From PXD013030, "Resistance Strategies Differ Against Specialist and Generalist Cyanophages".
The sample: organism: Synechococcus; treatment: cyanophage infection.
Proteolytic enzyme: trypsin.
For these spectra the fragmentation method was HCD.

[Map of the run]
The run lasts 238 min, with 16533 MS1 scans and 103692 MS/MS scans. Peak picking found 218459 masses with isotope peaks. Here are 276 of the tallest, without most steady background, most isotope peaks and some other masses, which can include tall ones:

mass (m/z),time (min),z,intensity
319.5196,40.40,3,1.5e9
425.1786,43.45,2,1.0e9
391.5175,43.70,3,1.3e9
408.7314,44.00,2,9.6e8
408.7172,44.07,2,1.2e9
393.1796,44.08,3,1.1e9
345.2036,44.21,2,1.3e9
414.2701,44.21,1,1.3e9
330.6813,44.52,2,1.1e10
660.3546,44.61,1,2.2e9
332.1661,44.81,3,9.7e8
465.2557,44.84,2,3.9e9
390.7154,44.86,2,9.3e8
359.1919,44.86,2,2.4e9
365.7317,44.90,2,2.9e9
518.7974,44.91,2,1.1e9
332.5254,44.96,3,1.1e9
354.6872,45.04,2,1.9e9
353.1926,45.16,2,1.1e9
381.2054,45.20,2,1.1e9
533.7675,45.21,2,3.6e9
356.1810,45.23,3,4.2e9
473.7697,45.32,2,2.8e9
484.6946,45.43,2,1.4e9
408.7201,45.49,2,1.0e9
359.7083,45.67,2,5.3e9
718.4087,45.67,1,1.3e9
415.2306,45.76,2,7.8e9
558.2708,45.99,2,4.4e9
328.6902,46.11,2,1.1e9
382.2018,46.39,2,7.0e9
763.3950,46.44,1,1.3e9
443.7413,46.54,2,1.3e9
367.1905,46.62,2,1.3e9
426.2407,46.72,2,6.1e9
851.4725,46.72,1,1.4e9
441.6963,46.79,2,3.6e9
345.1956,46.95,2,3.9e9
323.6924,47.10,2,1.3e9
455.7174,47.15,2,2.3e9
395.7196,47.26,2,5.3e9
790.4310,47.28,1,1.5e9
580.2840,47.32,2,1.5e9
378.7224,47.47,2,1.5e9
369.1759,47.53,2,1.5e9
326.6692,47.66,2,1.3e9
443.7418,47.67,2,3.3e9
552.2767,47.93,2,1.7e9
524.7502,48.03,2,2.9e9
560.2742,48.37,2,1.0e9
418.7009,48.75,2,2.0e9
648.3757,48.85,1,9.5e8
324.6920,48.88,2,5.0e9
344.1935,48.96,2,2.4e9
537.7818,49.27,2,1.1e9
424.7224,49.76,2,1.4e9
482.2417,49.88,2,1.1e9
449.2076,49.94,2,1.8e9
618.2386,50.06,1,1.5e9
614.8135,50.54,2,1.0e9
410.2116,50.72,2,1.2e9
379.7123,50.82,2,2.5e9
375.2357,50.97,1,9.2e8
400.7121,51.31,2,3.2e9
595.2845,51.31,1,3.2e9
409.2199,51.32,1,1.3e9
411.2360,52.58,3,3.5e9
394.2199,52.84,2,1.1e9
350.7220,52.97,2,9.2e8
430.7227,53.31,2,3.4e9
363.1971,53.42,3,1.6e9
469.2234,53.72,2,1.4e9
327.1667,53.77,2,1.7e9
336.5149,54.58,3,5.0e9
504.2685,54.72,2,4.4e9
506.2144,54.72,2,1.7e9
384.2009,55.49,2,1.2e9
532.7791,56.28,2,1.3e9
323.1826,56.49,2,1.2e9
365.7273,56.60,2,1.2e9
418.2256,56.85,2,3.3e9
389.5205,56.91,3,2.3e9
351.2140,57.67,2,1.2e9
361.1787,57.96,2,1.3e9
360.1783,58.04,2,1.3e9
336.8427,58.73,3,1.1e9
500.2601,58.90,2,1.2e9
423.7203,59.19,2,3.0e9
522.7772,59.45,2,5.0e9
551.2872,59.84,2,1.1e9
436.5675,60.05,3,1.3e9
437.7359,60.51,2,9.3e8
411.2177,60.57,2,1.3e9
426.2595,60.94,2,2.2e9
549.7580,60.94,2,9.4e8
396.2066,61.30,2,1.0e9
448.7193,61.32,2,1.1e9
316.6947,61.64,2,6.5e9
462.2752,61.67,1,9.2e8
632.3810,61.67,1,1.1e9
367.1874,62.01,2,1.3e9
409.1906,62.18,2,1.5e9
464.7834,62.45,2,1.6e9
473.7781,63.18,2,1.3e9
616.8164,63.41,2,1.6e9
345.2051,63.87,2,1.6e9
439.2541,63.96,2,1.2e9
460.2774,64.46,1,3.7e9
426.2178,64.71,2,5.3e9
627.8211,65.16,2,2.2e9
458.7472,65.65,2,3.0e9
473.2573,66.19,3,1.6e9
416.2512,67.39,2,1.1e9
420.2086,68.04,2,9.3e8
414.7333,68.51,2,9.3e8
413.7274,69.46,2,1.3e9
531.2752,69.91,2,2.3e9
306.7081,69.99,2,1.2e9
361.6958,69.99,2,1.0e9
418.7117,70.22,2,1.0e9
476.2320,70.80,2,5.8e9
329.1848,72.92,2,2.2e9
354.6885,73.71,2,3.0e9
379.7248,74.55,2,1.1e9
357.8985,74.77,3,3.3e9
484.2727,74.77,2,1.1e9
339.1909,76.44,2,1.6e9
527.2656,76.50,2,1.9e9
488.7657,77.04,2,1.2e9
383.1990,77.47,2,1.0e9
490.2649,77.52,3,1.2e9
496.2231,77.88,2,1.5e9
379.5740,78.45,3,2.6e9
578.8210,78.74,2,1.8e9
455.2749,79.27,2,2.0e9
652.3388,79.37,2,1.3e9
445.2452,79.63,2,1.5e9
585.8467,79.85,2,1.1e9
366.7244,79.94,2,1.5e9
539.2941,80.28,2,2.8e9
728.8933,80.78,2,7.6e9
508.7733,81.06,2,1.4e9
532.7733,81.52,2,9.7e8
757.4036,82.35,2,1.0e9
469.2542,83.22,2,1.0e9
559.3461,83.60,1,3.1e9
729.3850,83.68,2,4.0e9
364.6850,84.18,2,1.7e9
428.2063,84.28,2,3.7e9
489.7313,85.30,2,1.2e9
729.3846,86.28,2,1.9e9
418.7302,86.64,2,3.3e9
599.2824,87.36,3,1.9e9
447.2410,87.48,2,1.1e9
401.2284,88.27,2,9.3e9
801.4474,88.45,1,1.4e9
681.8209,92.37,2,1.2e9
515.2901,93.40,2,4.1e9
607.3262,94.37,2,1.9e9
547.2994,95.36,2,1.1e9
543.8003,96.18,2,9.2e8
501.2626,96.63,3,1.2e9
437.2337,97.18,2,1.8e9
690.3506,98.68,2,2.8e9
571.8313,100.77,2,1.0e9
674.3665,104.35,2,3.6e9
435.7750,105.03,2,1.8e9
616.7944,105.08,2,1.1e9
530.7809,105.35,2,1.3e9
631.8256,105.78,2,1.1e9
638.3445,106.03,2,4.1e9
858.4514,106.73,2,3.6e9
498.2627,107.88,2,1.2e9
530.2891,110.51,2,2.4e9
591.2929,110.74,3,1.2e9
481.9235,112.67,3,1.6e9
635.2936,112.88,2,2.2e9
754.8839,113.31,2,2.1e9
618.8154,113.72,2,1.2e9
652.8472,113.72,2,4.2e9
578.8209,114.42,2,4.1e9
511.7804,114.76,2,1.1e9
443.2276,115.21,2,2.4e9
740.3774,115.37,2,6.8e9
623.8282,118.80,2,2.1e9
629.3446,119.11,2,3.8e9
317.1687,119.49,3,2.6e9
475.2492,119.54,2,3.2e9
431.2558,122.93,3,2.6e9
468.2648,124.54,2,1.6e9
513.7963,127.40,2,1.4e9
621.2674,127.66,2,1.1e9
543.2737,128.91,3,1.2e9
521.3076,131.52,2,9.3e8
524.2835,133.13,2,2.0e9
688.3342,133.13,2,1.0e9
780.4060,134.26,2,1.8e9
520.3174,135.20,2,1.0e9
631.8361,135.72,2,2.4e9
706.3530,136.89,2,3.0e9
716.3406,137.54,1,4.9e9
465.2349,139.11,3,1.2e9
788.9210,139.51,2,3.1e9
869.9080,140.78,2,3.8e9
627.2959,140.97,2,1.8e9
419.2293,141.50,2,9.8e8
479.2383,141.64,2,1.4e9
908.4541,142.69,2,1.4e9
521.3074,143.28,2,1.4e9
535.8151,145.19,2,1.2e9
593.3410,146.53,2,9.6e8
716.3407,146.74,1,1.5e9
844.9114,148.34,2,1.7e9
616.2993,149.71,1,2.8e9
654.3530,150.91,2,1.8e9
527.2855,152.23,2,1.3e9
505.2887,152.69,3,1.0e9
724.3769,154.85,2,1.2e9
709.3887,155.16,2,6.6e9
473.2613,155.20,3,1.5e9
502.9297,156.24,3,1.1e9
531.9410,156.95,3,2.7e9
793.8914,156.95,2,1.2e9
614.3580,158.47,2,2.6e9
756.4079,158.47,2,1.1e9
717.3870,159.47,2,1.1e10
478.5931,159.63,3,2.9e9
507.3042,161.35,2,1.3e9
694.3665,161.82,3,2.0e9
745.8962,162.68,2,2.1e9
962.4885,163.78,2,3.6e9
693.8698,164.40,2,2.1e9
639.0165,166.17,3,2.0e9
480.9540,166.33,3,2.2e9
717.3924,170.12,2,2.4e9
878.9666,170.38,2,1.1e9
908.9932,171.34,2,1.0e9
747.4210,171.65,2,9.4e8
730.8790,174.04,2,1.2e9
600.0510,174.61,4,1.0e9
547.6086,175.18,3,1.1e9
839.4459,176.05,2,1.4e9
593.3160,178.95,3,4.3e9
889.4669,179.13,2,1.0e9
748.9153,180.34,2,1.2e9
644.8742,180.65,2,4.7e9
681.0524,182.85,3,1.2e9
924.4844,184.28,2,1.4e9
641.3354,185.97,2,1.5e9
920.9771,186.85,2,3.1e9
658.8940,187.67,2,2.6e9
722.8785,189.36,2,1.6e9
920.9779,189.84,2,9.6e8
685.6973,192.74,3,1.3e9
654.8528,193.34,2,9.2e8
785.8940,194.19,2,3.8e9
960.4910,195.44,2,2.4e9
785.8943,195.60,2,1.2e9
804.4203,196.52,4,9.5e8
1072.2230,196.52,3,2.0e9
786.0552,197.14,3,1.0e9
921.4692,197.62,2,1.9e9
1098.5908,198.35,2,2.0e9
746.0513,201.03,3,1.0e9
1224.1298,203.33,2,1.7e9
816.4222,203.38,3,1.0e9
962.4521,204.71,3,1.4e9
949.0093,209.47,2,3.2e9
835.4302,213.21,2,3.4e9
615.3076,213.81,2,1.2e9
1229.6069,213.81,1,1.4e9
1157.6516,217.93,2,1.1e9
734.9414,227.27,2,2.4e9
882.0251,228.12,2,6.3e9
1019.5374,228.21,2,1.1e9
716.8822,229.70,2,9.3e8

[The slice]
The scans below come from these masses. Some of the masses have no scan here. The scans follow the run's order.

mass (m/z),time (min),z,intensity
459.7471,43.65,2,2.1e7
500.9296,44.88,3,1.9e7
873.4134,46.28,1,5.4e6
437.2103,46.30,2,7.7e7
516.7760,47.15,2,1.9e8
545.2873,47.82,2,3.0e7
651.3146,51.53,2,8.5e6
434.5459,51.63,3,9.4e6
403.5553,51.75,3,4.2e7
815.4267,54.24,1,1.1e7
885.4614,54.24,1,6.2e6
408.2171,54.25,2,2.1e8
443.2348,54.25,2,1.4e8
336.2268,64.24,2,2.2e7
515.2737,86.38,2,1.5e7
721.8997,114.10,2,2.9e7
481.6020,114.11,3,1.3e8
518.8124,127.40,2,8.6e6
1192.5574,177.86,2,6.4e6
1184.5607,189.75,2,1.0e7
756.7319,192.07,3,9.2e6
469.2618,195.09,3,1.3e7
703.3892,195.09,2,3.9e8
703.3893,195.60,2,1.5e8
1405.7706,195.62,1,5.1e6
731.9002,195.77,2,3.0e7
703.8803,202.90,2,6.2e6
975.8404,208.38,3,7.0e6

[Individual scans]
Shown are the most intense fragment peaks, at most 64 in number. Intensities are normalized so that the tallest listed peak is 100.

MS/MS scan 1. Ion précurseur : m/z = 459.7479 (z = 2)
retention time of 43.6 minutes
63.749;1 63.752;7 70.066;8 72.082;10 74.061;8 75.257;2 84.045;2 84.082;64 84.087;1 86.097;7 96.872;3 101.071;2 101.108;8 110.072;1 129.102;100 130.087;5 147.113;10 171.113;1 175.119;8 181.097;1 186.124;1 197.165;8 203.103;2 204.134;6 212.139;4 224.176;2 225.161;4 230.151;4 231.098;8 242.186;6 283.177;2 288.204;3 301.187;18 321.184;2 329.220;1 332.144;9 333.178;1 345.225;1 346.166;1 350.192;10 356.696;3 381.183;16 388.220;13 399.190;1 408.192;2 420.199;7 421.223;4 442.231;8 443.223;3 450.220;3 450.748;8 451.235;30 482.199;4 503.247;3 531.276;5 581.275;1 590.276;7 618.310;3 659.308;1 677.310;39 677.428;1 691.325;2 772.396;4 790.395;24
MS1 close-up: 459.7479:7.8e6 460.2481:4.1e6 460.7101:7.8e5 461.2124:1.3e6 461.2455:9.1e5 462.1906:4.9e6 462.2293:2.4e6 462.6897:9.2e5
Identified fragments:
* 147.113 = y1 +K
* 204.134 = y2 +G
* 301.187 = y3 +P
* 388.220 = y4 +S
* 503.247 = y5 +D
* 590.276 = y6 +S
* 677.310 = y7 +S
* 790.395 = y8 +L
* 242.186 = b2 +KL
* 329.220 = b3 +S
* 531.276 = b5 +SD
* 618.310 = b6 +S
* 129.102 = y1-H2O
* 130.087 = y1-NH3
* 186.124 = y2-H2O
* 283.177 = y3-H2O
* 224.176 = b2-H2O
* 225.161 = b2-NH3
* 101.108 = a1
* 450.748 = precursor-H2O^2
* 451.235 = precursor-NH3^2
* 70.066 = P immonium
* 84.082 = K-NH3 immonium
* 86.097 = L/I immonium
Sequence: KLSSDSPGK 0.99

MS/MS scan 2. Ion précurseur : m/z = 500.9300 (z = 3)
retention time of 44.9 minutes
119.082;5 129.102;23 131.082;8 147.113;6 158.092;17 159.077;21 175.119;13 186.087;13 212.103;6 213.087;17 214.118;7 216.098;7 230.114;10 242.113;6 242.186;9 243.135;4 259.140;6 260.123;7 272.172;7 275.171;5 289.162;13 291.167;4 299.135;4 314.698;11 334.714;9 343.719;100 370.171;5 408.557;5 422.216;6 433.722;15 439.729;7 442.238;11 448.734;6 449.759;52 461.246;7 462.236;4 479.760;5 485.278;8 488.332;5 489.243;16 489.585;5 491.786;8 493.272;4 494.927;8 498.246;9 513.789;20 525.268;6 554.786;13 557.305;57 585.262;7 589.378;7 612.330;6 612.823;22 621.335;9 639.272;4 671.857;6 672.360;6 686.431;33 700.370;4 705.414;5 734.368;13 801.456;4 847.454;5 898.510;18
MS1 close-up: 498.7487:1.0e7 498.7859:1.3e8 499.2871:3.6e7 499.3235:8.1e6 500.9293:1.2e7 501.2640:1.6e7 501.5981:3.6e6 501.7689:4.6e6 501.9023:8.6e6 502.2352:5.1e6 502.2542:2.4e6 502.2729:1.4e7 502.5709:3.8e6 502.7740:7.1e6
Identified fragments:
* 175.119 = y1 +R
* 488.332 = y3 +K[+57.0215]K
* 589.378 = y4 +T
* 686.431 = y5 +P
* 343.719 = y5^2
* 801.456 = y6 +D
* 898.510 = y7 +P
* 449.759 = y7^2
* 485.278 = y8^2 +A
* 513.789 = y9^2 +G
* 557.305 = y10^2 +S
* 621.335 = y11^2 +Q
* 671.857 = y12^2 +T
* 700.370 = y13^2 +G
* 159.077 = b2 +TG
* 260.123 = b3 +T
* 158.092 = y1-NH3
* 334.714 = y5-H2O^2
* 612.330 = y11-H2O^2
* 612.823 = y11-NH3^2
* 242.113 = b3-H2O
* 370.171 = b4-H2O
* 585.262 = b7-H2O
* 131.082 = a2
* 494.927 = precursor-H2O^3
* 212.103 = int TQ-H2O
* 213.087 = int PD
* 216.098 = int QS
* 230.114 = int TQ
* 672.360 = y12^2+i
Sequence: TGTQSGAPDPTK[+57.0215]KR 0.40; TGTQSGAPDPTKK[+57.0215]R 0.35
Positional isomers that this scan does not fully resolve.

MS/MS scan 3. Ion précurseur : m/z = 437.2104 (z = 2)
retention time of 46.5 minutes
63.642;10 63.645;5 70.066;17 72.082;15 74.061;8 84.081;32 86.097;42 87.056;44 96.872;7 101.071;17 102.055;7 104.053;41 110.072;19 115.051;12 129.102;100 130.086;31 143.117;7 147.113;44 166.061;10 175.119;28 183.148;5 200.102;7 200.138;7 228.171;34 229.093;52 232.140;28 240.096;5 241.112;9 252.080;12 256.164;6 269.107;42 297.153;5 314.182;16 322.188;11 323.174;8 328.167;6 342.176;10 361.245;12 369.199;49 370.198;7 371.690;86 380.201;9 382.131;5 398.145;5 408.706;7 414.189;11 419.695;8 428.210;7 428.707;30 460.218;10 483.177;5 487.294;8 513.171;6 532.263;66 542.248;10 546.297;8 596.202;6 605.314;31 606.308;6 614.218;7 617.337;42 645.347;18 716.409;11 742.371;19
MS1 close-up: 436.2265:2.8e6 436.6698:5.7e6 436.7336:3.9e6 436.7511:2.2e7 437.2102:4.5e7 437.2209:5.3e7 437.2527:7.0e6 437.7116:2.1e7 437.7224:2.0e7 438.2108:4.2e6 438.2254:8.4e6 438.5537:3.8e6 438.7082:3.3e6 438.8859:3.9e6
Identified fragments:
* 147.113 = y1 +K
* 361.245 = y3 +TL
* 605.314 = y5 +ED
* 742.371 = y6 +H
* 371.690 = y6^2
* 269.107 = b2 +MH
* 398.145 = b3 +E
* 513.171 = b4 +D
* 614.218 = b5 +T
* 129.102 = y1-H2O
* 130.086 = y1-NH3
* 241.112 = a2
* 428.210 = precursor-H2O^2
* 74.061 = T immonium
* 84.081 = K-NH3 immonium
* 86.097 = L/I immonium
* 102.055 = E immonium
* 104.053 = M immonium
* 110.072 = H immonium
Sequence: MHEDTLK 0.99
Looks chimeric with: GGNLYHGR [z=2] - b2 115.051, y1 175.119, b3 229.093, y2 232.140, b4 342.176, y3 369.199, y4 532.263, y5 645.347

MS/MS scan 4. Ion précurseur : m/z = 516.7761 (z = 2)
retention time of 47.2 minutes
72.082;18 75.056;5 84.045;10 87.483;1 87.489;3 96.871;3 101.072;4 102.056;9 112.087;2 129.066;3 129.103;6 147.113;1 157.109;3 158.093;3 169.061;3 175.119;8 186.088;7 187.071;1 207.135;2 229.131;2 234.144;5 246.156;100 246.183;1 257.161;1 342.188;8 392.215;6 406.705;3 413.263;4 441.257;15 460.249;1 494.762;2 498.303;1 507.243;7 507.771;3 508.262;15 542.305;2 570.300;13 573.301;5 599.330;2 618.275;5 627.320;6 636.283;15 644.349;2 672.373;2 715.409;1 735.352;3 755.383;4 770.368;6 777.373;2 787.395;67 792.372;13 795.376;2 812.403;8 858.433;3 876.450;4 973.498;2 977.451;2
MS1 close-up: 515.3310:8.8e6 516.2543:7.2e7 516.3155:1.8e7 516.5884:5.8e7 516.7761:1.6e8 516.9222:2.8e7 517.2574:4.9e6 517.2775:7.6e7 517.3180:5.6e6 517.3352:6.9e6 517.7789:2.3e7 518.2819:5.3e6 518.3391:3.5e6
Identified fragments:
* 175.119 = y1 +R
* 246.156 = y2 +A
* 460.249 = y4 +VD
* 777.373 = y7 +STE
* 876.450 = y8 +V
* 573.301 = b5
* 672.373 = b6 +V
* 787.395 = b7 +D
* 858.433 = b8 +A
* 157.109 = y1-H2O
* 158.093 = y1-NH3
* 229.131 = y2-NH3
* 770.368 = b7-NH3
* 507.771 = precursor-H2O^2
* 508.262 = precursor-NH3^2
* 187.071 = int DA
* 72.082 = V immonium
* 84.045 = E-H2O immonium
* 102.056 = E immonium
* 112.087 = R-NH3 immonium
Sequence: RVSTEVDAR 0.99
Looks chimeric with: RGQVEGQGVEDGTSK [z=3] - y1 147.113, y2 234.144, b3 342.188, y4 392.215, b4 441.257, y5 507.243, b5 570.300, b6 627.320, y6 636.283, y7 735.352, b7 755.383, y8 792.372, b8 812.403, y10 977.451

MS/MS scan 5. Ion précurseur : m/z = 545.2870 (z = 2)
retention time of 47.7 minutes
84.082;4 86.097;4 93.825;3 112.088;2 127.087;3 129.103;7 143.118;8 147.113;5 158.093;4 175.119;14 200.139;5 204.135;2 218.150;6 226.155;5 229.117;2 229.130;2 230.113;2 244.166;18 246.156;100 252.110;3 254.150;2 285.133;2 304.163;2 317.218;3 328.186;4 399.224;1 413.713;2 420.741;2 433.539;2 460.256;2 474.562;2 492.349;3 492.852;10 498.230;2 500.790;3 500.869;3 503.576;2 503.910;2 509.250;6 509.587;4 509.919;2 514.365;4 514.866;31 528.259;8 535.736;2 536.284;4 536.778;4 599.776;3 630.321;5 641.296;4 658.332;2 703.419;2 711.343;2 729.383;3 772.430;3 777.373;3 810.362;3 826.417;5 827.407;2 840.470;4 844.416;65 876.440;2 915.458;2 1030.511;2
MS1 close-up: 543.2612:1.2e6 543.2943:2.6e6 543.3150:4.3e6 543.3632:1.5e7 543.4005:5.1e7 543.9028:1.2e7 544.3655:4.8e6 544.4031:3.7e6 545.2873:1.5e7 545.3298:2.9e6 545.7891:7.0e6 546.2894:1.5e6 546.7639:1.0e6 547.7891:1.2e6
Compared with scan 4, this peptide measures about 57.02 Da heavier. The peaks in common include scan 4's y1, y2, y4, y7 and y8. Moved by the same mass: scan 4's b5 to 630.321, b6 to 729.383, b7 to 844.416, b8 to 915.458.
Identified fragments:
* 175.119 = y1 +R
* 246.156 = y2 +A
* 460.256 = y4 +VD
* 777.373 = y7 +STE
* 876.440 = y8 +V
* 630.321 = b5
* 729.383 = b6 +V
* 844.416 = b7 +D
* 915.458 = b8 +A
* 158.093 = y1-NH3
* 229.130 = y2-NH3
* 536.284 = precursor-H2O^2
* 536.778 = precursor-NH3^2
* 229.117 = int EV
* 112.088 = R-NH3 immonium
Sequence: [+57.0215]-RVSTEVDAR 0.85

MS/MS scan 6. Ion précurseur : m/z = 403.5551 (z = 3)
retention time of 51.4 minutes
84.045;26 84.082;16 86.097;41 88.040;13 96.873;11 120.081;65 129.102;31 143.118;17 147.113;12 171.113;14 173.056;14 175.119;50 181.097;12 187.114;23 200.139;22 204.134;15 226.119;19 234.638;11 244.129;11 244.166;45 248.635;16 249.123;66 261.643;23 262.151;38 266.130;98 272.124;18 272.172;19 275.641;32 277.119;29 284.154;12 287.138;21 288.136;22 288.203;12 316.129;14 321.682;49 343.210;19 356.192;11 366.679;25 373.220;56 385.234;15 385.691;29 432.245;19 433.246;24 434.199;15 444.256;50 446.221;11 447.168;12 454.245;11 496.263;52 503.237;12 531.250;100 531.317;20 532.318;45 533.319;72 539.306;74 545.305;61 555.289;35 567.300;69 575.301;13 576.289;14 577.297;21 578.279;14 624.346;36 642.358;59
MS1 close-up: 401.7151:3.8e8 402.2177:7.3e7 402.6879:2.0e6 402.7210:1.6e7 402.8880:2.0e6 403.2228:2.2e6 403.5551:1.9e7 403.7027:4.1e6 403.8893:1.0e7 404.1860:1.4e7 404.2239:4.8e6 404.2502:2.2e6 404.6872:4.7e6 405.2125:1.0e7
Identified fragments:
* 175.119 = y1 +R
* 373.220 = y3 +PT
* 187.114 = y3^2
* 444.256 = y4 +A
* 545.305 = y5 +T
* 642.358 = y6 +P
* 321.682 = y6^2
* 496.263 = b5
* 248.635 = b5^2
* 567.300 = b6 +A
* 284.154 = b6^2
* 356.192 = y3-NH3
* 624.346 = y6-H2O
* 275.641 = b6-NH3^2
* 539.306 = a6
* 84.045 = Q-NH3 immonium
Sequence: GGRPQAPTAPTR 0.99

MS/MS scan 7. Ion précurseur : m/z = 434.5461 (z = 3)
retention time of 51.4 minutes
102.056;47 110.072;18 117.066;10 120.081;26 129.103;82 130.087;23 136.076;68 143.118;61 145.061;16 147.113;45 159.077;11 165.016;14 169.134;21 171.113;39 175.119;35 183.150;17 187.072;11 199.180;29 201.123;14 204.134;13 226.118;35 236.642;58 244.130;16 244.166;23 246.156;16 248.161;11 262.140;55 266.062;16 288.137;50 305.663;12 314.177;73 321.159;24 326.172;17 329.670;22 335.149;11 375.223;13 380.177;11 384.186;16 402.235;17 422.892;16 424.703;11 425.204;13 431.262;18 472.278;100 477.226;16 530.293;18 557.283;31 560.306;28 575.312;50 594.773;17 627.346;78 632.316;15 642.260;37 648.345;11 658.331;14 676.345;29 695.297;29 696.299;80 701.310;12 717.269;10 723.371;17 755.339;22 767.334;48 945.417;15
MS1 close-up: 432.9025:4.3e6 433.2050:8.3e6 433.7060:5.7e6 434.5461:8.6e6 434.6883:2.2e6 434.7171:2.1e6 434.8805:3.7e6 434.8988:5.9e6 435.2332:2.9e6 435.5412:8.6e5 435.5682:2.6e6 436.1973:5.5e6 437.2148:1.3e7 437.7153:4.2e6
Identified fragments:
* 147.113 = y1 +K
* 262.140 = y2 +D
* 375.223 = y3 +I
* 472.278 = y4 +P
* 236.642 = y4^2
* 329.670 = y6^2 +GE
* 945.417 = y9 +N[+0.9840]GD
* 594.773 = y11^2 +DK
* 701.310 = b7
* 129.103 = y1-H2O
* 130.087 = y1-NH3
* 244.130 = y2-H2O
* 321.159 = y6-NH3^2
* 201.123 = a2
* 326.172 = int PID
* 102.056 = E immonium
Sequence: LDKN[+0.9840]GDGEPIDK 0.95

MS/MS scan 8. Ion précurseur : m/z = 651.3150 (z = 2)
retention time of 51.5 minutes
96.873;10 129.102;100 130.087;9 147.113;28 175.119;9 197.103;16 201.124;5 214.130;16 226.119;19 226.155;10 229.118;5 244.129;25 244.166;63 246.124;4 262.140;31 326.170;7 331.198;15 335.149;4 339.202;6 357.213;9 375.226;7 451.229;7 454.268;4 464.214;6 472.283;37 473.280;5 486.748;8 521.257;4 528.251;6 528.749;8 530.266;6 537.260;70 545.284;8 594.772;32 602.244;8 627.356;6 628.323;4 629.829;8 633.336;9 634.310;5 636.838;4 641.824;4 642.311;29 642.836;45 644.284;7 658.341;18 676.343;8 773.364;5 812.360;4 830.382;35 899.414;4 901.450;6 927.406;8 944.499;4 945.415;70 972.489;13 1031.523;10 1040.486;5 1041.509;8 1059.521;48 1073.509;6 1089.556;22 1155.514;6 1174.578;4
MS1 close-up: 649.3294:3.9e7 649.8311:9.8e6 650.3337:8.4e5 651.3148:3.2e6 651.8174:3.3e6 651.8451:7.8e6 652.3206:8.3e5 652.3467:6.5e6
Same neutral mass as scan 7, in a different charge state and at about the same time. The peaks in common include scan 7's y1, y2, y3, y9 and y11^2.
Identified fragments:
* 147.113 = y1 +K
* 262.140 = y2 +D
* 375.226 = y3 +I
* 658.341 = y6 +GEP
* 773.364 = y7 +D
* 830.382 = y8 +G
* 945.415 = y9 +N[+0.9840]
* 1073.509 = y10 +K
* 537.260 = y10^2
* 594.772 = y11^2 +D
* 229.118 = b2 +LD
* 357.213 = b3 +K
* 644.284 = b6 +N[+0.9840]GD
* 927.406 = b9 +GEP
* 1040.486 = b10 +I
* 1155.514 = b11 +D
* 129.102 = y1-H2O
* 130.087 = y1-NH3
* 244.129 = y2-H2O
* 454.268 = y4-H2O
* 528.251 = y10-H2O^2
* 528.749 = y10-NH3^2
* 339.202 = b3-H2O
* 201.124 = a2
* 899.414 = a9
* 642.311 = precursor-H2O^2
* 326.170 = int PID
Sequence: LDKN[+0.9840]GDGEPIDK 0.99

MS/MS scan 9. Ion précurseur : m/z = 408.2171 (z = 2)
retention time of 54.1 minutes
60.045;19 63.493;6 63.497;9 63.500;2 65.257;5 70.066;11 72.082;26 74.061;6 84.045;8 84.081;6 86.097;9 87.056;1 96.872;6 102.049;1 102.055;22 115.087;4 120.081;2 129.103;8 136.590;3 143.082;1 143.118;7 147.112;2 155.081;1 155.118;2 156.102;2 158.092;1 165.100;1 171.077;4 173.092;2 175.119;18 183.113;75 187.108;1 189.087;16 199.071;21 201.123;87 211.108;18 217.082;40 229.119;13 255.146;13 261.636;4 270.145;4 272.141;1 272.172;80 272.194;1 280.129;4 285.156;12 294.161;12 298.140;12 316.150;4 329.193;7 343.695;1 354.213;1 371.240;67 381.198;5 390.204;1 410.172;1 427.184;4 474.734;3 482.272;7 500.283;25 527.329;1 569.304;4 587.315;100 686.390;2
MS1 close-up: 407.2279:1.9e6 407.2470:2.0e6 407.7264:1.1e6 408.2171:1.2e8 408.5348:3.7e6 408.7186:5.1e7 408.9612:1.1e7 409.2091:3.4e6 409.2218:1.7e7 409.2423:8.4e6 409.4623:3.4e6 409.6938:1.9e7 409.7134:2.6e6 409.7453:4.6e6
Identified fragments:
* 175.119 = y1 +R
* 272.172 = y2 +P
* 371.240 = y3 +V
* 500.283 = y4 +E
* 587.315 = y5 +S
* 294.161 = y5^2
* 686.390 = y6 +V
* 343.695 = y6^2
* 229.119 = b2 +EV
* 316.150 = b3 +S
* 158.092 = y1-NH3
* 255.146 = y2-NH3
* 354.213 = y3-NH3
* 482.272 = y4-H2O
* 569.304 = y5-H2O
* 285.156 = y5-H2O^2
* 211.108 = b2-H2O
* 298.140 = b3-H2O
* 427.184 = b4-H2O
* 102.055 = a1
* 201.123 = a2
* 187.108 = int VS
* 189.087 = int SE-CO
* 199.071 = int SE-H2O
* 217.082 = int SE
* 60.045 = S immonium
* 70.066 = P immonium
* 72.082 = V immonium
* 84.045 = E-H2O immonium
Sequence: EVSEVPR 0.99

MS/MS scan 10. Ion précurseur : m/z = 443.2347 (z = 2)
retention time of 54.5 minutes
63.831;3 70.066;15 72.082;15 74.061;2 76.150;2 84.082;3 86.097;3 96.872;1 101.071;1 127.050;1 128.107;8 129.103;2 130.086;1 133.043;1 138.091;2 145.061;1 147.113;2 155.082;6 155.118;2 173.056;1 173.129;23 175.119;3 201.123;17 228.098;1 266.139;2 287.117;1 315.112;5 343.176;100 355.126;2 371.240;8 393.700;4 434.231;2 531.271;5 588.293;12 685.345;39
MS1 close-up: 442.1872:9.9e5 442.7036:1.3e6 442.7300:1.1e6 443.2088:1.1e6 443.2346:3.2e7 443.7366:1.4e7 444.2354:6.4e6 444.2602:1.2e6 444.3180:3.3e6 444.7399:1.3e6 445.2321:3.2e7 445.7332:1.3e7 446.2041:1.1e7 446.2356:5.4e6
Identified fragments:
* 175.119 = y1 +R
* 371.240 = y3 +PV
* 531.271 = y4 +C[+57.0215]
* 266.139 = y4^2
* 588.293 = y5 +G
* 685.345 = y6 +P
* 343.176 = y6^2
* 393.700 = y7^2 +T
* 201.123 = b2 +VT
* 173.129 = a2
* 434.231 = precursor-H2O^2
* 155.082 = int PG
* 315.112 = int PGC[+57.0215]
* 70.066 = P immonium
* 72.082 = V immonium
* 74.061 = T immonium
* 133.043 = C(cam) immonium
Sequence: VTPGC[+57.0215]PVR 0.99

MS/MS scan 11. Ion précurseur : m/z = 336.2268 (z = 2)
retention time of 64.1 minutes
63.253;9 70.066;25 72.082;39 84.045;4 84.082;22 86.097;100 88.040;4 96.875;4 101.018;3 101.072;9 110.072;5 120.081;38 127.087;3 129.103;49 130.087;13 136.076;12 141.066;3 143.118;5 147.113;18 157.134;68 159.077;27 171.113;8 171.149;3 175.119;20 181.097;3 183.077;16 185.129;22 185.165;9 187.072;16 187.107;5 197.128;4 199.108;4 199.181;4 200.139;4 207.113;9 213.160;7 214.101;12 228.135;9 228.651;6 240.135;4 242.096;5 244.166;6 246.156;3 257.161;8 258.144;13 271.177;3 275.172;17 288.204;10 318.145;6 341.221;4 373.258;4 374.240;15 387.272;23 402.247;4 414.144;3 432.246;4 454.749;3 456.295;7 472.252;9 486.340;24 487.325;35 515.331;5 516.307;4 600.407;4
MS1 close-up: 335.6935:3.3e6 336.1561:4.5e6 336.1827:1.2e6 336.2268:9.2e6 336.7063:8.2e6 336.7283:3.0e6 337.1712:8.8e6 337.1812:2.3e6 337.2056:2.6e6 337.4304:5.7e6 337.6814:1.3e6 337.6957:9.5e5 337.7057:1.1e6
Identified fragments: none made
Sequence: unidentified

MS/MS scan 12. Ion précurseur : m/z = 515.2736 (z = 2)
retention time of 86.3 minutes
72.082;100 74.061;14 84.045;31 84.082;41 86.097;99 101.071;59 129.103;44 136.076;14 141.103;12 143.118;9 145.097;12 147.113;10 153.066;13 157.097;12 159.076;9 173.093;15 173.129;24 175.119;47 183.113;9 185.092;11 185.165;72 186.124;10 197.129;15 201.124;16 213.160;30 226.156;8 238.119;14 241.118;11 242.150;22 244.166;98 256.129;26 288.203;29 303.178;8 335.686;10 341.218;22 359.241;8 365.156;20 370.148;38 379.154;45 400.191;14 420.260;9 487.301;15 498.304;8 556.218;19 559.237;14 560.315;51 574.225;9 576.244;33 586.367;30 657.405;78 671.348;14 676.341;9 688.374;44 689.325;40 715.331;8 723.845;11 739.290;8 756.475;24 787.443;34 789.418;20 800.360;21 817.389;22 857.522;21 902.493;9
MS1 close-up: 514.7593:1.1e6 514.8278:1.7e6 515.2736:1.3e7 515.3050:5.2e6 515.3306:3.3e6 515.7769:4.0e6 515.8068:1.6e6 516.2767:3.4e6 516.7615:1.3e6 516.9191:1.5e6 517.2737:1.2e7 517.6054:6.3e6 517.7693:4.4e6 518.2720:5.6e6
Identified fragments:
* 147.113 = y1 +K
* 244.166 = y2 +P
* 576.244 = y5 +GC[+57.0215]D
* 689.325 = y6 +I
* 817.389 = y7 +Q
* 213.160 = b2 +VL
* 341.218 = b3 +Q
* 671.348 = b6 +IGC[+57.0215]
* 129.103 = y1-H2O
* 226.156 = y2-H2O
* 800.360 = y7-NH3
* 400.191 = y7-H2O^2
* 185.165 = a2
* 72.082 = V immonium
* 84.045 = Q-NH3 immonium
* 84.082 = K-NH3 immonium
* 86.097 = L/I immonium
* 101.071 = Q immonium
Sequence: VLQIGC[+57.0215]DPK 0.99

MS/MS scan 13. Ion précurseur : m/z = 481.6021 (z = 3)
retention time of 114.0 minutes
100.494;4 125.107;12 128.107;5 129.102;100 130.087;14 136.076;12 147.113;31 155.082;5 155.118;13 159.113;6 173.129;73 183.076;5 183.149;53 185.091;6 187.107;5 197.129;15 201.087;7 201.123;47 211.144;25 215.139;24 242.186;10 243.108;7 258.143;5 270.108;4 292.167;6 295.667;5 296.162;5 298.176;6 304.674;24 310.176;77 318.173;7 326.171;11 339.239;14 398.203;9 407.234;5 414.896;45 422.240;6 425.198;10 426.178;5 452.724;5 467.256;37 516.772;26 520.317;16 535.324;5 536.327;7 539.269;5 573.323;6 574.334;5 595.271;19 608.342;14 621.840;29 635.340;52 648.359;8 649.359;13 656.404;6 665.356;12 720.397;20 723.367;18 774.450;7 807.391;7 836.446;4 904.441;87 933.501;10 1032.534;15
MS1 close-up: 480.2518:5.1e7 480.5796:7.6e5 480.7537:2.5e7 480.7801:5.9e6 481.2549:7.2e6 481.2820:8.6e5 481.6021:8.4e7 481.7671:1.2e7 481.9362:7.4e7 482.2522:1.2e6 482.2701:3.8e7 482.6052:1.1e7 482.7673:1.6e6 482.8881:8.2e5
Identified fragments:
* 147.113 = y1 +K
* 310.176 = y2 +Y
* 635.340 = y5 +PID
* 318.173 = y5^2
* 807.391 = y7 +GD
* 904.441 = y8 +P
* 452.724 = y8^2
* 1032.534 = y9 +K
* 516.772 = y9^2
* 621.840 = y11^2 +PI
* 414.896 = y11^3
* 665.356 = y12^2 +S
* 201.123 = b2 +LS
* 298.176 = b3 +P
* 129.102 = y1-H2O
* 130.087 = y1-NH3
* 292.167 = y2-H2O
* 173.129 = a2
* 155.082 = int PG
* 183.149 = int PI-CO
* 185.091 = int SP
* 211.144 = int PI
* 242.186 = int IK
* 270.108 = int PGD
* 326.171 = int DPI
* 339.239 = int PIK
* 398.203 = int KPGD
* 595.271 = int PGDPID
* 608.342 = int PIKPGD
* 136.076 = Y immonium
Sequence: LSPIKPGDPIDYK 0.99

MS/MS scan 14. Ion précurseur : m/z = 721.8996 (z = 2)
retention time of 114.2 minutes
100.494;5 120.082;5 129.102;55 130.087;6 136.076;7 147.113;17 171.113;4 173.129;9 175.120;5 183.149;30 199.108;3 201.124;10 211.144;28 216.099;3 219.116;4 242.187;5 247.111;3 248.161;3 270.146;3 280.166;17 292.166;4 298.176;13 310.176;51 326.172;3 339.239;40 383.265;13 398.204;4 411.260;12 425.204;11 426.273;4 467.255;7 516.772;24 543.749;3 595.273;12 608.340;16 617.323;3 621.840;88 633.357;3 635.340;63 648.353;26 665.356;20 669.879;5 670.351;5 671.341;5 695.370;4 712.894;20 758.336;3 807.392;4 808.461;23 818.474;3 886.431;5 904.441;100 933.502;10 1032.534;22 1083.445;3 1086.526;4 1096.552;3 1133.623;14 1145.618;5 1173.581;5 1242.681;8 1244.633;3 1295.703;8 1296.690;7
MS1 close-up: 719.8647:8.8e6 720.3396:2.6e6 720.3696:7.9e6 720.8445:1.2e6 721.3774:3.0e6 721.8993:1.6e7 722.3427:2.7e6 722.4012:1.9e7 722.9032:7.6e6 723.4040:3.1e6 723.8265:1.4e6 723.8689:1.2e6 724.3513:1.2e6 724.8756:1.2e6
Same neutral mass as scan 13, in a different charge state and at about the same time. The peaks in common include scan 13's y2, y5, y7, y8, y9, y9^2, y11^2 and y12^2.
Identified fragments:
* 147.113 = y1 +K
* 310.176 = y2 +Y
* 425.204 = y3 +D
* 635.340 = y5 +PI
* 807.392 = y7 +GD
* 904.441 = y8 +P
* 1032.534 = y9 +K
* 516.772 = y9^2
* 1145.618 = y10 +I
* 1242.681 = y11 +P
* 621.840 = y11^2
* 665.356 = y12^2 +S
* 201.124 = b2 +LS
* 298.176 = b3 +P
* 411.260 = b4 +I
* 808.461 = b8
* 1133.623 = b11 +PID
* 1296.690 = b12 +Y
* 129.102 = y1-H2O
* 130.087 = y1-NH3
* 292.166 = y2-H2O
* 886.431 = y8-H2O
* 280.166 = b3-H2O
* 173.129 = a2
* 383.265 = a4
* 712.894 = precursor-H2O^2
* 183.149 = int PI-CO
* 211.144 = int PI
* 242.187 = int IK
* 326.172 = int DPI
* 339.239 = int PIK
* 398.204 = int KPGD
* 426.273 = int SPIK
* 595.273 = int PGDPID
* 608.340 = int PIKPGD
* 136.076 = Y immonium
Sequence: LSPIKPGDPIDYK 0.99

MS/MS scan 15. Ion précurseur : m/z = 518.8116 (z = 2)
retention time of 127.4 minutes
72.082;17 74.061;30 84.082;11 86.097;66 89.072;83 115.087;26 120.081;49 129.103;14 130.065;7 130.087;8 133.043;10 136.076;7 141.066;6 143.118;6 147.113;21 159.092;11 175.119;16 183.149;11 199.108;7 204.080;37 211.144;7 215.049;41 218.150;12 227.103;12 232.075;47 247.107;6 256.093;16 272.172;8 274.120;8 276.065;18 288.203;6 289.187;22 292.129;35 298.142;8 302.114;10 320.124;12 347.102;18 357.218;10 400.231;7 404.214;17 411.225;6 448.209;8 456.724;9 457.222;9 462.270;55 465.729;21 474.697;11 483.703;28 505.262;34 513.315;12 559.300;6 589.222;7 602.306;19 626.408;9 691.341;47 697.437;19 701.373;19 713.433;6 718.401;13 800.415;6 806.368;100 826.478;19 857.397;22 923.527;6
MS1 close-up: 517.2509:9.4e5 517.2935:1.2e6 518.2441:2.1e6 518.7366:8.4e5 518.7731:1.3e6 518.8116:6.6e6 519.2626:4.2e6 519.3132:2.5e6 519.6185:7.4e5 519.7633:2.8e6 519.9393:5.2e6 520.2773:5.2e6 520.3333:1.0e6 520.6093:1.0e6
Identified fragments:
* 175.119 = y1 +R
* 272.172 = y2 +P
* 400.231 = y3 +Q
* 513.315 = y4 +L
* 697.437 = y6 +AL
* 826.478 = y7 +E
* 923.527 = y8 +P
* 462.270 = y8^2
* 211.144 = b2 +LP
* 411.225 = b4 +EA
* 183.149 = a2
* 86.097 = L/I immonium
Sequence: LPEALLQPR 0.99

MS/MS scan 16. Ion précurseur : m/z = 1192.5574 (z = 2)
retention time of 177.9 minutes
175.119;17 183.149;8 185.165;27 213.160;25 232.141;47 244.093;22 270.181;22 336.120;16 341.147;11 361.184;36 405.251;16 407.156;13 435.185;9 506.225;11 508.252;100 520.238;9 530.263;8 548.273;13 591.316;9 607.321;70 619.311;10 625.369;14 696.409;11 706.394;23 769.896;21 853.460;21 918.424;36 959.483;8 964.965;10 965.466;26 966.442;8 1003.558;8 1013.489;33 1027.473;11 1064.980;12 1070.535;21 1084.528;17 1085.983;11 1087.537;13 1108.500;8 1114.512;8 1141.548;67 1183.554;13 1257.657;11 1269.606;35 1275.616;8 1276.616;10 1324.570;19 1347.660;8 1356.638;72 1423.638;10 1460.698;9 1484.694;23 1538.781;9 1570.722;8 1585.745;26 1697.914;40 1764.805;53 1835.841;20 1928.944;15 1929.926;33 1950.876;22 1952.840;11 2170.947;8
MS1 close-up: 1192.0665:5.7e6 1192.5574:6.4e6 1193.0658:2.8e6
Identified fragments:
* 1108.500 = y10
* 1324.570 = y12 +SE
* 1423.638 = y13 +V
* 1570.722 = y14 +F
* 1064.980 = y19^2
* 1276.616 = b12
* 1347.660 = b13 +A
* 1183.554 = precursor-H2O^2
Sequence: ALAPSC[+57.0215]LTFVSEAAM[+15.9949]DNDIQSK 0.90

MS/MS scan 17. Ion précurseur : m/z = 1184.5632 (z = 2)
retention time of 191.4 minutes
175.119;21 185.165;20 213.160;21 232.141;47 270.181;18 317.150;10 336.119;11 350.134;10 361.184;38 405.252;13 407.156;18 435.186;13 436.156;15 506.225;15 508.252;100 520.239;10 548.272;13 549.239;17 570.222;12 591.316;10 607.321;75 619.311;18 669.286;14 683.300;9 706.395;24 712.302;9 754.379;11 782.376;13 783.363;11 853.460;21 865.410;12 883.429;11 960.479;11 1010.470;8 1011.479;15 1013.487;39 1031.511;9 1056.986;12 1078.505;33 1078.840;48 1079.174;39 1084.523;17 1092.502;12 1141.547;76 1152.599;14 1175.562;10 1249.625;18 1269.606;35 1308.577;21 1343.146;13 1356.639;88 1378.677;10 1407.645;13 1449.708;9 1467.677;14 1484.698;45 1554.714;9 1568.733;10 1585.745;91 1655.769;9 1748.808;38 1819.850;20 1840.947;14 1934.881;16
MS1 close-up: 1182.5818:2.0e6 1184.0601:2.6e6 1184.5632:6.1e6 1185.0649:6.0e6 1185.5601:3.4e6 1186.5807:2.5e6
Identified fragments:
* 175.119 = y1 +R
* 232.141 = y2 +G
* 361.184 = y3 +E
* 508.252 = y4 +F
* 607.321 = y5 +V
* 706.395 = y6 +V
* 853.460 = y7 +F
* 1013.487 = y8 +C[+57.0215]
* 1084.523 = y9 +A
* 1141.547 = y10 +G
* 1269.606 = y11 +Q
* 1356.639 = y12 +S
* 1484.698 = y13 +Q
* 1585.745 = y14 +T
* 1748.808 = y15 +Y
* 1819.850 = y16 +A
* 1934.881 = y17 +D
* 213.160 = b2 +IV
* 270.181 = b3 +G
* 548.272 = b5 +YD
* 619.311 = b6 +A
* 782.376 = b7 +Y
* 883.429 = b8 +T
* 1011.479 = b9 +Q
* 1467.677 = y13-NH3
* 865.410 = b8-H2O
* 185.165 = a2
* 591.316 = a6
* 754.379 = a7
* 336.119 = int GYD
* 350.134 = int YDA
* 407.156 = int GYDA
* 435.186 = int VGYD
Sequence: IVGYDAYTQSQGAC[+57.0215]FVVFEGR selected as M+1 0.90

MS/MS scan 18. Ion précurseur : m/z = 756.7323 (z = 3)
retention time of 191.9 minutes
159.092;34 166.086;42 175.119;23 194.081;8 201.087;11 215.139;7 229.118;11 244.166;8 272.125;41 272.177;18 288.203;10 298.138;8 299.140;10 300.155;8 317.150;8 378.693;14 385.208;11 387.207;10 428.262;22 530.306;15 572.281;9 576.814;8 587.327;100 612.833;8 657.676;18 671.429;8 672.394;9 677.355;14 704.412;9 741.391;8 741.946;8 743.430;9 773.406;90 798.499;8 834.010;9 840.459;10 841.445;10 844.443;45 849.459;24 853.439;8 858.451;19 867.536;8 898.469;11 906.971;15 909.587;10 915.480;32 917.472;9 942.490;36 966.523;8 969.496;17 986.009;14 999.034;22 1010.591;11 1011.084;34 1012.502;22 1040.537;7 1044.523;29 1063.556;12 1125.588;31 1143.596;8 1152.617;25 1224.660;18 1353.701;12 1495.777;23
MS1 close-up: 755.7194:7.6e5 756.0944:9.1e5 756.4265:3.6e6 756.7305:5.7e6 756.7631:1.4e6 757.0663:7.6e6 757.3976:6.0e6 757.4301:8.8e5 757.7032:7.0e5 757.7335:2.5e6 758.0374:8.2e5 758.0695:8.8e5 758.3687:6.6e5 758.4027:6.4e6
Identified fragments:
* 175.119 = y1 +R
* 288.203 = y2 +I
* 530.306 = y4 +NQ
* 587.327 = y5 +G
* 773.406 = y6 +W
* 387.207 = y6^2
* 844.443 = y7 +A
* 915.480 = y8 +A
* 1044.523 = y9 +E
* 1143.596 = y10 +V
* 849.459 = y15^2
* 906.971 = y16^2 +D
* 942.490 = y17^2 +A
* 999.034 = y18^2 +I
* 1063.556 = y19^2 +E
* 272.125 = b3 +AAE
* 385.208 = b4 +I
* 840.459 = b8
* 1012.502 = b10 +GD
* 1125.588 = b11 +I
* 1224.660 = b12 +V
* 612.833 = b12^2
* 1353.701 = b13 +E
* 677.355 = b13^2
* 1495.777 = b15 +AA
* 378.693 = y6-NH3^2
* 201.087 = int AE
* 229.118 = int DI
* 300.155 = int IAD
* 159.092 = W immonium
Sequence: AAEIADIRGDIVEAAWGNQIR 0.99

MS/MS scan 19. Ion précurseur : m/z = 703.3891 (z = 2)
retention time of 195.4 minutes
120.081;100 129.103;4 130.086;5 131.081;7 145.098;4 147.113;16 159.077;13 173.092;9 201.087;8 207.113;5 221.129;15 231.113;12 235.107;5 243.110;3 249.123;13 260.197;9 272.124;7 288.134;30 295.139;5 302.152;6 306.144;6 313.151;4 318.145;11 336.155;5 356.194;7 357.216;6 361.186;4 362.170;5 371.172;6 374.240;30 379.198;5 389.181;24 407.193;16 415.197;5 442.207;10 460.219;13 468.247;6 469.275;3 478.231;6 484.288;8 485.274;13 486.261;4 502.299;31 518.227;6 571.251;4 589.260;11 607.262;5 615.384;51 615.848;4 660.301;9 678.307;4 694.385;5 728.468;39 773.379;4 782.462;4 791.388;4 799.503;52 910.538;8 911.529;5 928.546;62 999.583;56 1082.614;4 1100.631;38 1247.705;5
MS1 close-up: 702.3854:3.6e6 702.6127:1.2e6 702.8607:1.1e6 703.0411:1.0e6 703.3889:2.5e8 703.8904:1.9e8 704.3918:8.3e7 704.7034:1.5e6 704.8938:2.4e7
Identified fragments:
* 147.113 = y1 +K
* 260.197 = y2 +L
* 374.240 = y3 +N
* 502.299 = y4 +Q
* 615.384 = y5 +L
* 728.468 = y6 +L
* 799.503 = y7 +A
* 928.546 = y8 +E
* 999.583 = y9 +A
* 1100.631 = y10 +T
* 1247.705 = y11 +F
* 159.077 = b2 +AS
* 306.144 = b3 +F
* 407.193 = b4 +T
* 478.231 = b5 +A
* 678.307 = b7 +EA
* 791.388 = b8 +L
* 129.103 = y1-H2O
* 130.086 = y1-NH3
* 357.216 = y3-NH3
* 484.288 = y4-H2O
* 485.274 = y4-NH3
* 910.538 = y8-H2O
* 911.529 = y8-NH3
* 1082.614 = y10-H2O
* 288.134 = b3-H2O
* 389.181 = b4-H2O
* 460.219 = b5-H2O
* 589.260 = b6-H2O
* 660.301 = b7-H2O
* 773.379 = b8-H2O
* 131.081 = a2
* 379.198 = a4
* 694.385 = precursor-H2O^2
* 145.098 = int TA-CO
* 173.092 = int TA
* 201.087 = int AE
* 207.113 = int SF-CO
* 221.129 = int FT-CO
* 231.113 = int FT-H2O
* 235.107 = int SF
* 243.110 = int QN
* 249.123 = int FT
* 272.124 = int AEA
* 318.145 = int SFT-H2O
* 336.155 = int SFT
* 356.194 = int LQN
* 469.275 = int LLQN
* 120.081 = F immonium
Sequence: ASFTAEALLQNLK 0.99

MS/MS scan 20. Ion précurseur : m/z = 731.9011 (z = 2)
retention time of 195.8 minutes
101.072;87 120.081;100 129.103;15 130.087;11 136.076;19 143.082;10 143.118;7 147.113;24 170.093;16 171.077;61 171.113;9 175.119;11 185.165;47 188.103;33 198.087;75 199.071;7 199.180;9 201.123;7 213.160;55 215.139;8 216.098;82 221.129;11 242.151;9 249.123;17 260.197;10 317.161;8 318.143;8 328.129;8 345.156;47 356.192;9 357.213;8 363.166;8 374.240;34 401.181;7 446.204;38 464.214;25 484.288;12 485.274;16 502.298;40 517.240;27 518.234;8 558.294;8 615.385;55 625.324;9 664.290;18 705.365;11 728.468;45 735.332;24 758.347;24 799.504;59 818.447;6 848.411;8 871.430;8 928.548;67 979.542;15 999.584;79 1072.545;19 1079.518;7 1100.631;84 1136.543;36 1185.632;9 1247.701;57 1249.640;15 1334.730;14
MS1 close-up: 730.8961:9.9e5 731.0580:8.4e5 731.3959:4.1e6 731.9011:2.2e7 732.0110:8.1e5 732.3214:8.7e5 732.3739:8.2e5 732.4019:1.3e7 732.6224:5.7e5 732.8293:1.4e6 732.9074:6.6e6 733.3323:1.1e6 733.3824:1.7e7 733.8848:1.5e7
Against scan 19, this peptide measures about 57.02 Da heavier. The peaks in common include that scan's y4, y5, y6, y7, y8, y9, y10 and y11. Shifted by that mass: that scan's b2 to 216.098, b3 to 363.166, b4 to 464.214, b7 to 735.332, b8 to 848.411.
Identified fragments:
* 147.113 = y1 +K
* 260.197 = y2 +L
* 374.240 = y3 +N
* 502.298 = y4 +Q
* 615.385 = y5 +L
* 728.468 = y6 +L
* 799.504 = y7 +A
* 928.548 = y8 +E
* 999.584 = y9 +A
* 1100.631 = y10 +T
* 1247.701 = y11 +F
* 1334.730 = y12 +S
* 216.098 = b2 +[+57.0215]-AS
* 363.166 = b3 +F
* 464.214 = b4 +T
* 664.290 = b6 +AE
* 735.332 = b7 +A
* 848.411 = b8 +L
* 129.103 = y1-H2O
* 130.087 = y1-NH3
* 357.213 = y3-NH3
* 484.288 = y4-H2O
* 485.274 = y4-NH3
* 198.087 = b2-H2O
* 345.156 = b3-H2O
* 446.204 = b4-H2O
* 517.240 = b5-H2O
* 101.072 = a1
* 188.103 = a2
* 221.129 = int FT-CO
* 242.151 = int LQ
* 249.123 = int FT
* 356.192 = int LQN
* 120.081 = F immonium
Sequence: [+57.0215]-ASFTAEALLQNLK 0.90

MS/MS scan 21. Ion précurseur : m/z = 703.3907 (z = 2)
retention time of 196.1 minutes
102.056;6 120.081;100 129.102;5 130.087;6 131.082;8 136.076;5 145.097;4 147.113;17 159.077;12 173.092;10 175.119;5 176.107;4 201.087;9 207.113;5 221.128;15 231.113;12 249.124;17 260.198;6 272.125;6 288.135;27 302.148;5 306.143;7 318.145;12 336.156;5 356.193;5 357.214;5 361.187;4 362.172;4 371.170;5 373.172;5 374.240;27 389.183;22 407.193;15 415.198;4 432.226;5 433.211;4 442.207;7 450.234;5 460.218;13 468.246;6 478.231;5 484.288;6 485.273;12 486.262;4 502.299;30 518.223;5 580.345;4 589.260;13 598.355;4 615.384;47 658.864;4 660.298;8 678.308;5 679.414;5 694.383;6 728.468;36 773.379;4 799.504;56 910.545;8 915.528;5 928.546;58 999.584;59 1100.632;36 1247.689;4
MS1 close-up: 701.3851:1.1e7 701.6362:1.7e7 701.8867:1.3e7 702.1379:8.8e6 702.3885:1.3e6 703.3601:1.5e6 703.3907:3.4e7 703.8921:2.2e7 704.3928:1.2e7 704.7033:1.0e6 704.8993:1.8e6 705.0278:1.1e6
The same precursor as scan 19. The peaks in common include that scan's y3, y4, y5, y6, y7, y8, y9 and y10.
Identified fragments:
* 147.113 = y1 +K
* 260.198 = y2 +L
* 374.240 = y3 +N
* 502.299 = y4 +Q
* 615.384 = y5 +L
* 728.468 = y6 +L
* 799.504 = y7 +A
* 928.546 = y8 +E
* 999.584 = y9 +A
* 1100.632 = y10 +T
* 159.077 = b2 +AS
* 306.143 = b3 +F
* 407.193 = b4 +T
* 478.231 = b5 +A
* 678.308 = b7 +EA
* 129.102 = y1-H2O
* 130.087 = y1-NH3
* 357.214 = y3-NH3
* 484.288 = y4-H2O
* 485.273 = y4-NH3
* 598.355 = y5-NH3
* 910.545 = y8-H2O
* 658.864 = y12-H2O^2
* 288.135 = b3-H2O
* 389.183 = b4-H2O
* 460.218 = b5-H2O
* 589.260 = b6-H2O
* 660.298 = b7-H2O
* 773.379 = b8-H2O
* 131.082 = a2
* 450.234 = a5
* 694.383 = precursor-H2O^2
* 145.097 = int TA-CO
* 173.092 = int TA
* 201.087 = int AE
* 221.128 = int FT-CO
* 231.113 = int FT-H2O
* 249.124 = int FT
* 272.125 = int AEA
* 318.145 = int SFT-H2O
* 336.156 = int SFT
* 356.193 = int LQN
* 373.172 = int TAEA
* 102.056 = E immonium
* 120.081 = F immonium
Sequence: ASFTAEALLQNLK 0.99

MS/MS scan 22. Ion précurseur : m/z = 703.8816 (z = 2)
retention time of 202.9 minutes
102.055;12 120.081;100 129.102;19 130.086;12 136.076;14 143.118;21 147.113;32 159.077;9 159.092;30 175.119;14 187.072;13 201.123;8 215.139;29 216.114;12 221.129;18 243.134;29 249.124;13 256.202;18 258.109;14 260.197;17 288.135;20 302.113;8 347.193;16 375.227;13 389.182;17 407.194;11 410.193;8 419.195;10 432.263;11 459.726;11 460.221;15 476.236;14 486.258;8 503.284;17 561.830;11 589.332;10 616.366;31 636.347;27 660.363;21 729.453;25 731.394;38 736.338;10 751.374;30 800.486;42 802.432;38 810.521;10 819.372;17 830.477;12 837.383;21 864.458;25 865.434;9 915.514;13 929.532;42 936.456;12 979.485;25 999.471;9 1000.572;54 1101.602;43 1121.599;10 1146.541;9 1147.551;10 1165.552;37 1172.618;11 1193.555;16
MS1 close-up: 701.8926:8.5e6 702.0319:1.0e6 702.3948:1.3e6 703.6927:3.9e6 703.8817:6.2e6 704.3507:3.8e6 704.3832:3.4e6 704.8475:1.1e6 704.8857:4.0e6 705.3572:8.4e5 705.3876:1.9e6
Against scan 21, the neutral mass is about 0.98 Da heavier. Recurring here: that scan's b2, b4, y1 and y2. Shifted by that mass: that scan's y3 to 375.227, y4 to 503.284, y5 to 616.366, y6 to 729.453, y7 to 800.486.
Identified fragments:
* 147.113 = y1 +K
* 260.197 = y2 +L
* 375.227 = y3 +N[+0.9840]
* 503.284 = y4 +Q
* 616.366 = y5 +L
* 729.453 = y6 +L
* 800.486 = y7 +A
* 929.532 = y8 +E
* 1000.572 = y9 +A
* 1101.602 = y10 +T
* 159.077 = b2 +AS
* 407.194 = b4 +FT
* 1147.551 = b11
* 129.102 = y1-H2O
* 130.086 = y1-NH3
* 486.258 = y4-NH3
* 288.135 = b3-H2O
* 389.182 = b4-H2O
* 460.221 = b5-H2O
* 221.129 = int FT-CO
* 249.124 = int FT
* 102.055 = E immonium
* 120.081 = F immonium
Sequence: ASFTAEALLQN[+0.9840]LK 0.99

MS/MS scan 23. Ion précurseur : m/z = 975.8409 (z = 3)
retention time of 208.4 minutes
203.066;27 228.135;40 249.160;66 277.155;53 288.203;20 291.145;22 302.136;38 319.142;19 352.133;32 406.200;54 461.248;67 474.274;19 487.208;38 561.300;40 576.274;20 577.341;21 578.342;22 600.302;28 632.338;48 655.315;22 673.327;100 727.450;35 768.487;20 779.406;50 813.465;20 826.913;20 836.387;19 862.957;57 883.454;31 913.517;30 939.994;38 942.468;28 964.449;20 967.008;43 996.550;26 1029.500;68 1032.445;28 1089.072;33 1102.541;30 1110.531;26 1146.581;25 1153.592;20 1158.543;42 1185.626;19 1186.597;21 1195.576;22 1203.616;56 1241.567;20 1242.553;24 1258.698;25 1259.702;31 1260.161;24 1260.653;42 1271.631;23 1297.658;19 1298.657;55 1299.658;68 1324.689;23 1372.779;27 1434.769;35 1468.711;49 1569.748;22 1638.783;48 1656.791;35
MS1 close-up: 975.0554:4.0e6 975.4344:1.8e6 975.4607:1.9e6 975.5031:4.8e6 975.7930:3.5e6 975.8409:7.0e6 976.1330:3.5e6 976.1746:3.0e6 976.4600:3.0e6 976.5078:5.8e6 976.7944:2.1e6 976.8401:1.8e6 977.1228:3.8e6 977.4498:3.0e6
Identified fragments:
* 288.203 = y2 +LR
* 826.913 = y14^2
* 883.454 = y15^2 +I
* 939.994 = y16^2 +L
* 996.550 = y17^2 +I
* 1089.072 = y19^2 +GQ
* 1146.581 = y20^2 +D
* 1203.616 = y21^2 +N
* 1260.161 = y22^2 +I
* 1324.689 = y23^2 +E
* 277.155 = b2 +LY
* 406.200 = b3 +E
* 1029.500 = b9-NH3
* 249.160 = a2
* 1260.653 = y22^2+i
Sequence: LYEINDGQILIDDNDISKVDLYSLR selected as M+1 0.90

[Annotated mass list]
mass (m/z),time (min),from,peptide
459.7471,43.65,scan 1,KLSSDSPGK
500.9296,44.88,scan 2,TGTQSGAPDPTK[+57.0215]KR (only a guess)
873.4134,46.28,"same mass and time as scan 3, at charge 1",MHEDTLK
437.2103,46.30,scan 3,MHEDTLK
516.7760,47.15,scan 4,RVSTEVDAR
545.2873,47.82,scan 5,[+57.0215]-RVSTEVDAR
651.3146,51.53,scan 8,LDKN[+0.9840]GDGEPIDK
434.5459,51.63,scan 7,LDKN[+0.9840]GDGEPIDK
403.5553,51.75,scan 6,GGRPQAPTAPTR
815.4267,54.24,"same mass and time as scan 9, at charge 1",EVSEVPR
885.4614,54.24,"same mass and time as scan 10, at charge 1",VTPGC[+57.0215]PVR
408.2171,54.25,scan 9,EVSEVPR
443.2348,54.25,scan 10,VTPGC[+57.0215]PVR
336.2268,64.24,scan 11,unassigned
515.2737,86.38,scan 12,VLQIGC[+57.0215]DPK
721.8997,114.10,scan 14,LSPIKPGDPIDYK
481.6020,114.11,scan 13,LSPIKPGDPIDYK
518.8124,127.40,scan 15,LPEALLQPR
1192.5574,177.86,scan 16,ALAPSC[+57.0215]LTFVSEAAM[+15.9949]DNDIQSK
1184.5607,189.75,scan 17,IVGYDAYTQSQGAC[+57.0215]FVVFEGR selected as M+1
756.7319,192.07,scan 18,AAEIADIRGDIVEAAWGNQIR
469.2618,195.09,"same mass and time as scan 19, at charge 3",ASFTAEALLQNLK
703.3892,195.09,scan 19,ASFTAEALLQNLK
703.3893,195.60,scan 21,ASFTAEALLQNLK
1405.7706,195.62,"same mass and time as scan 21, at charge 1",ASFTAEALLQNLK
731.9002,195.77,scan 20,[+57.0215]-ASFTAEALLQNLK
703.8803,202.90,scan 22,ASFTAEALLQN[+0.9840]LK
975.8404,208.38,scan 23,LYEINDGQILIDDNDISKVDLYSLR selected as M+1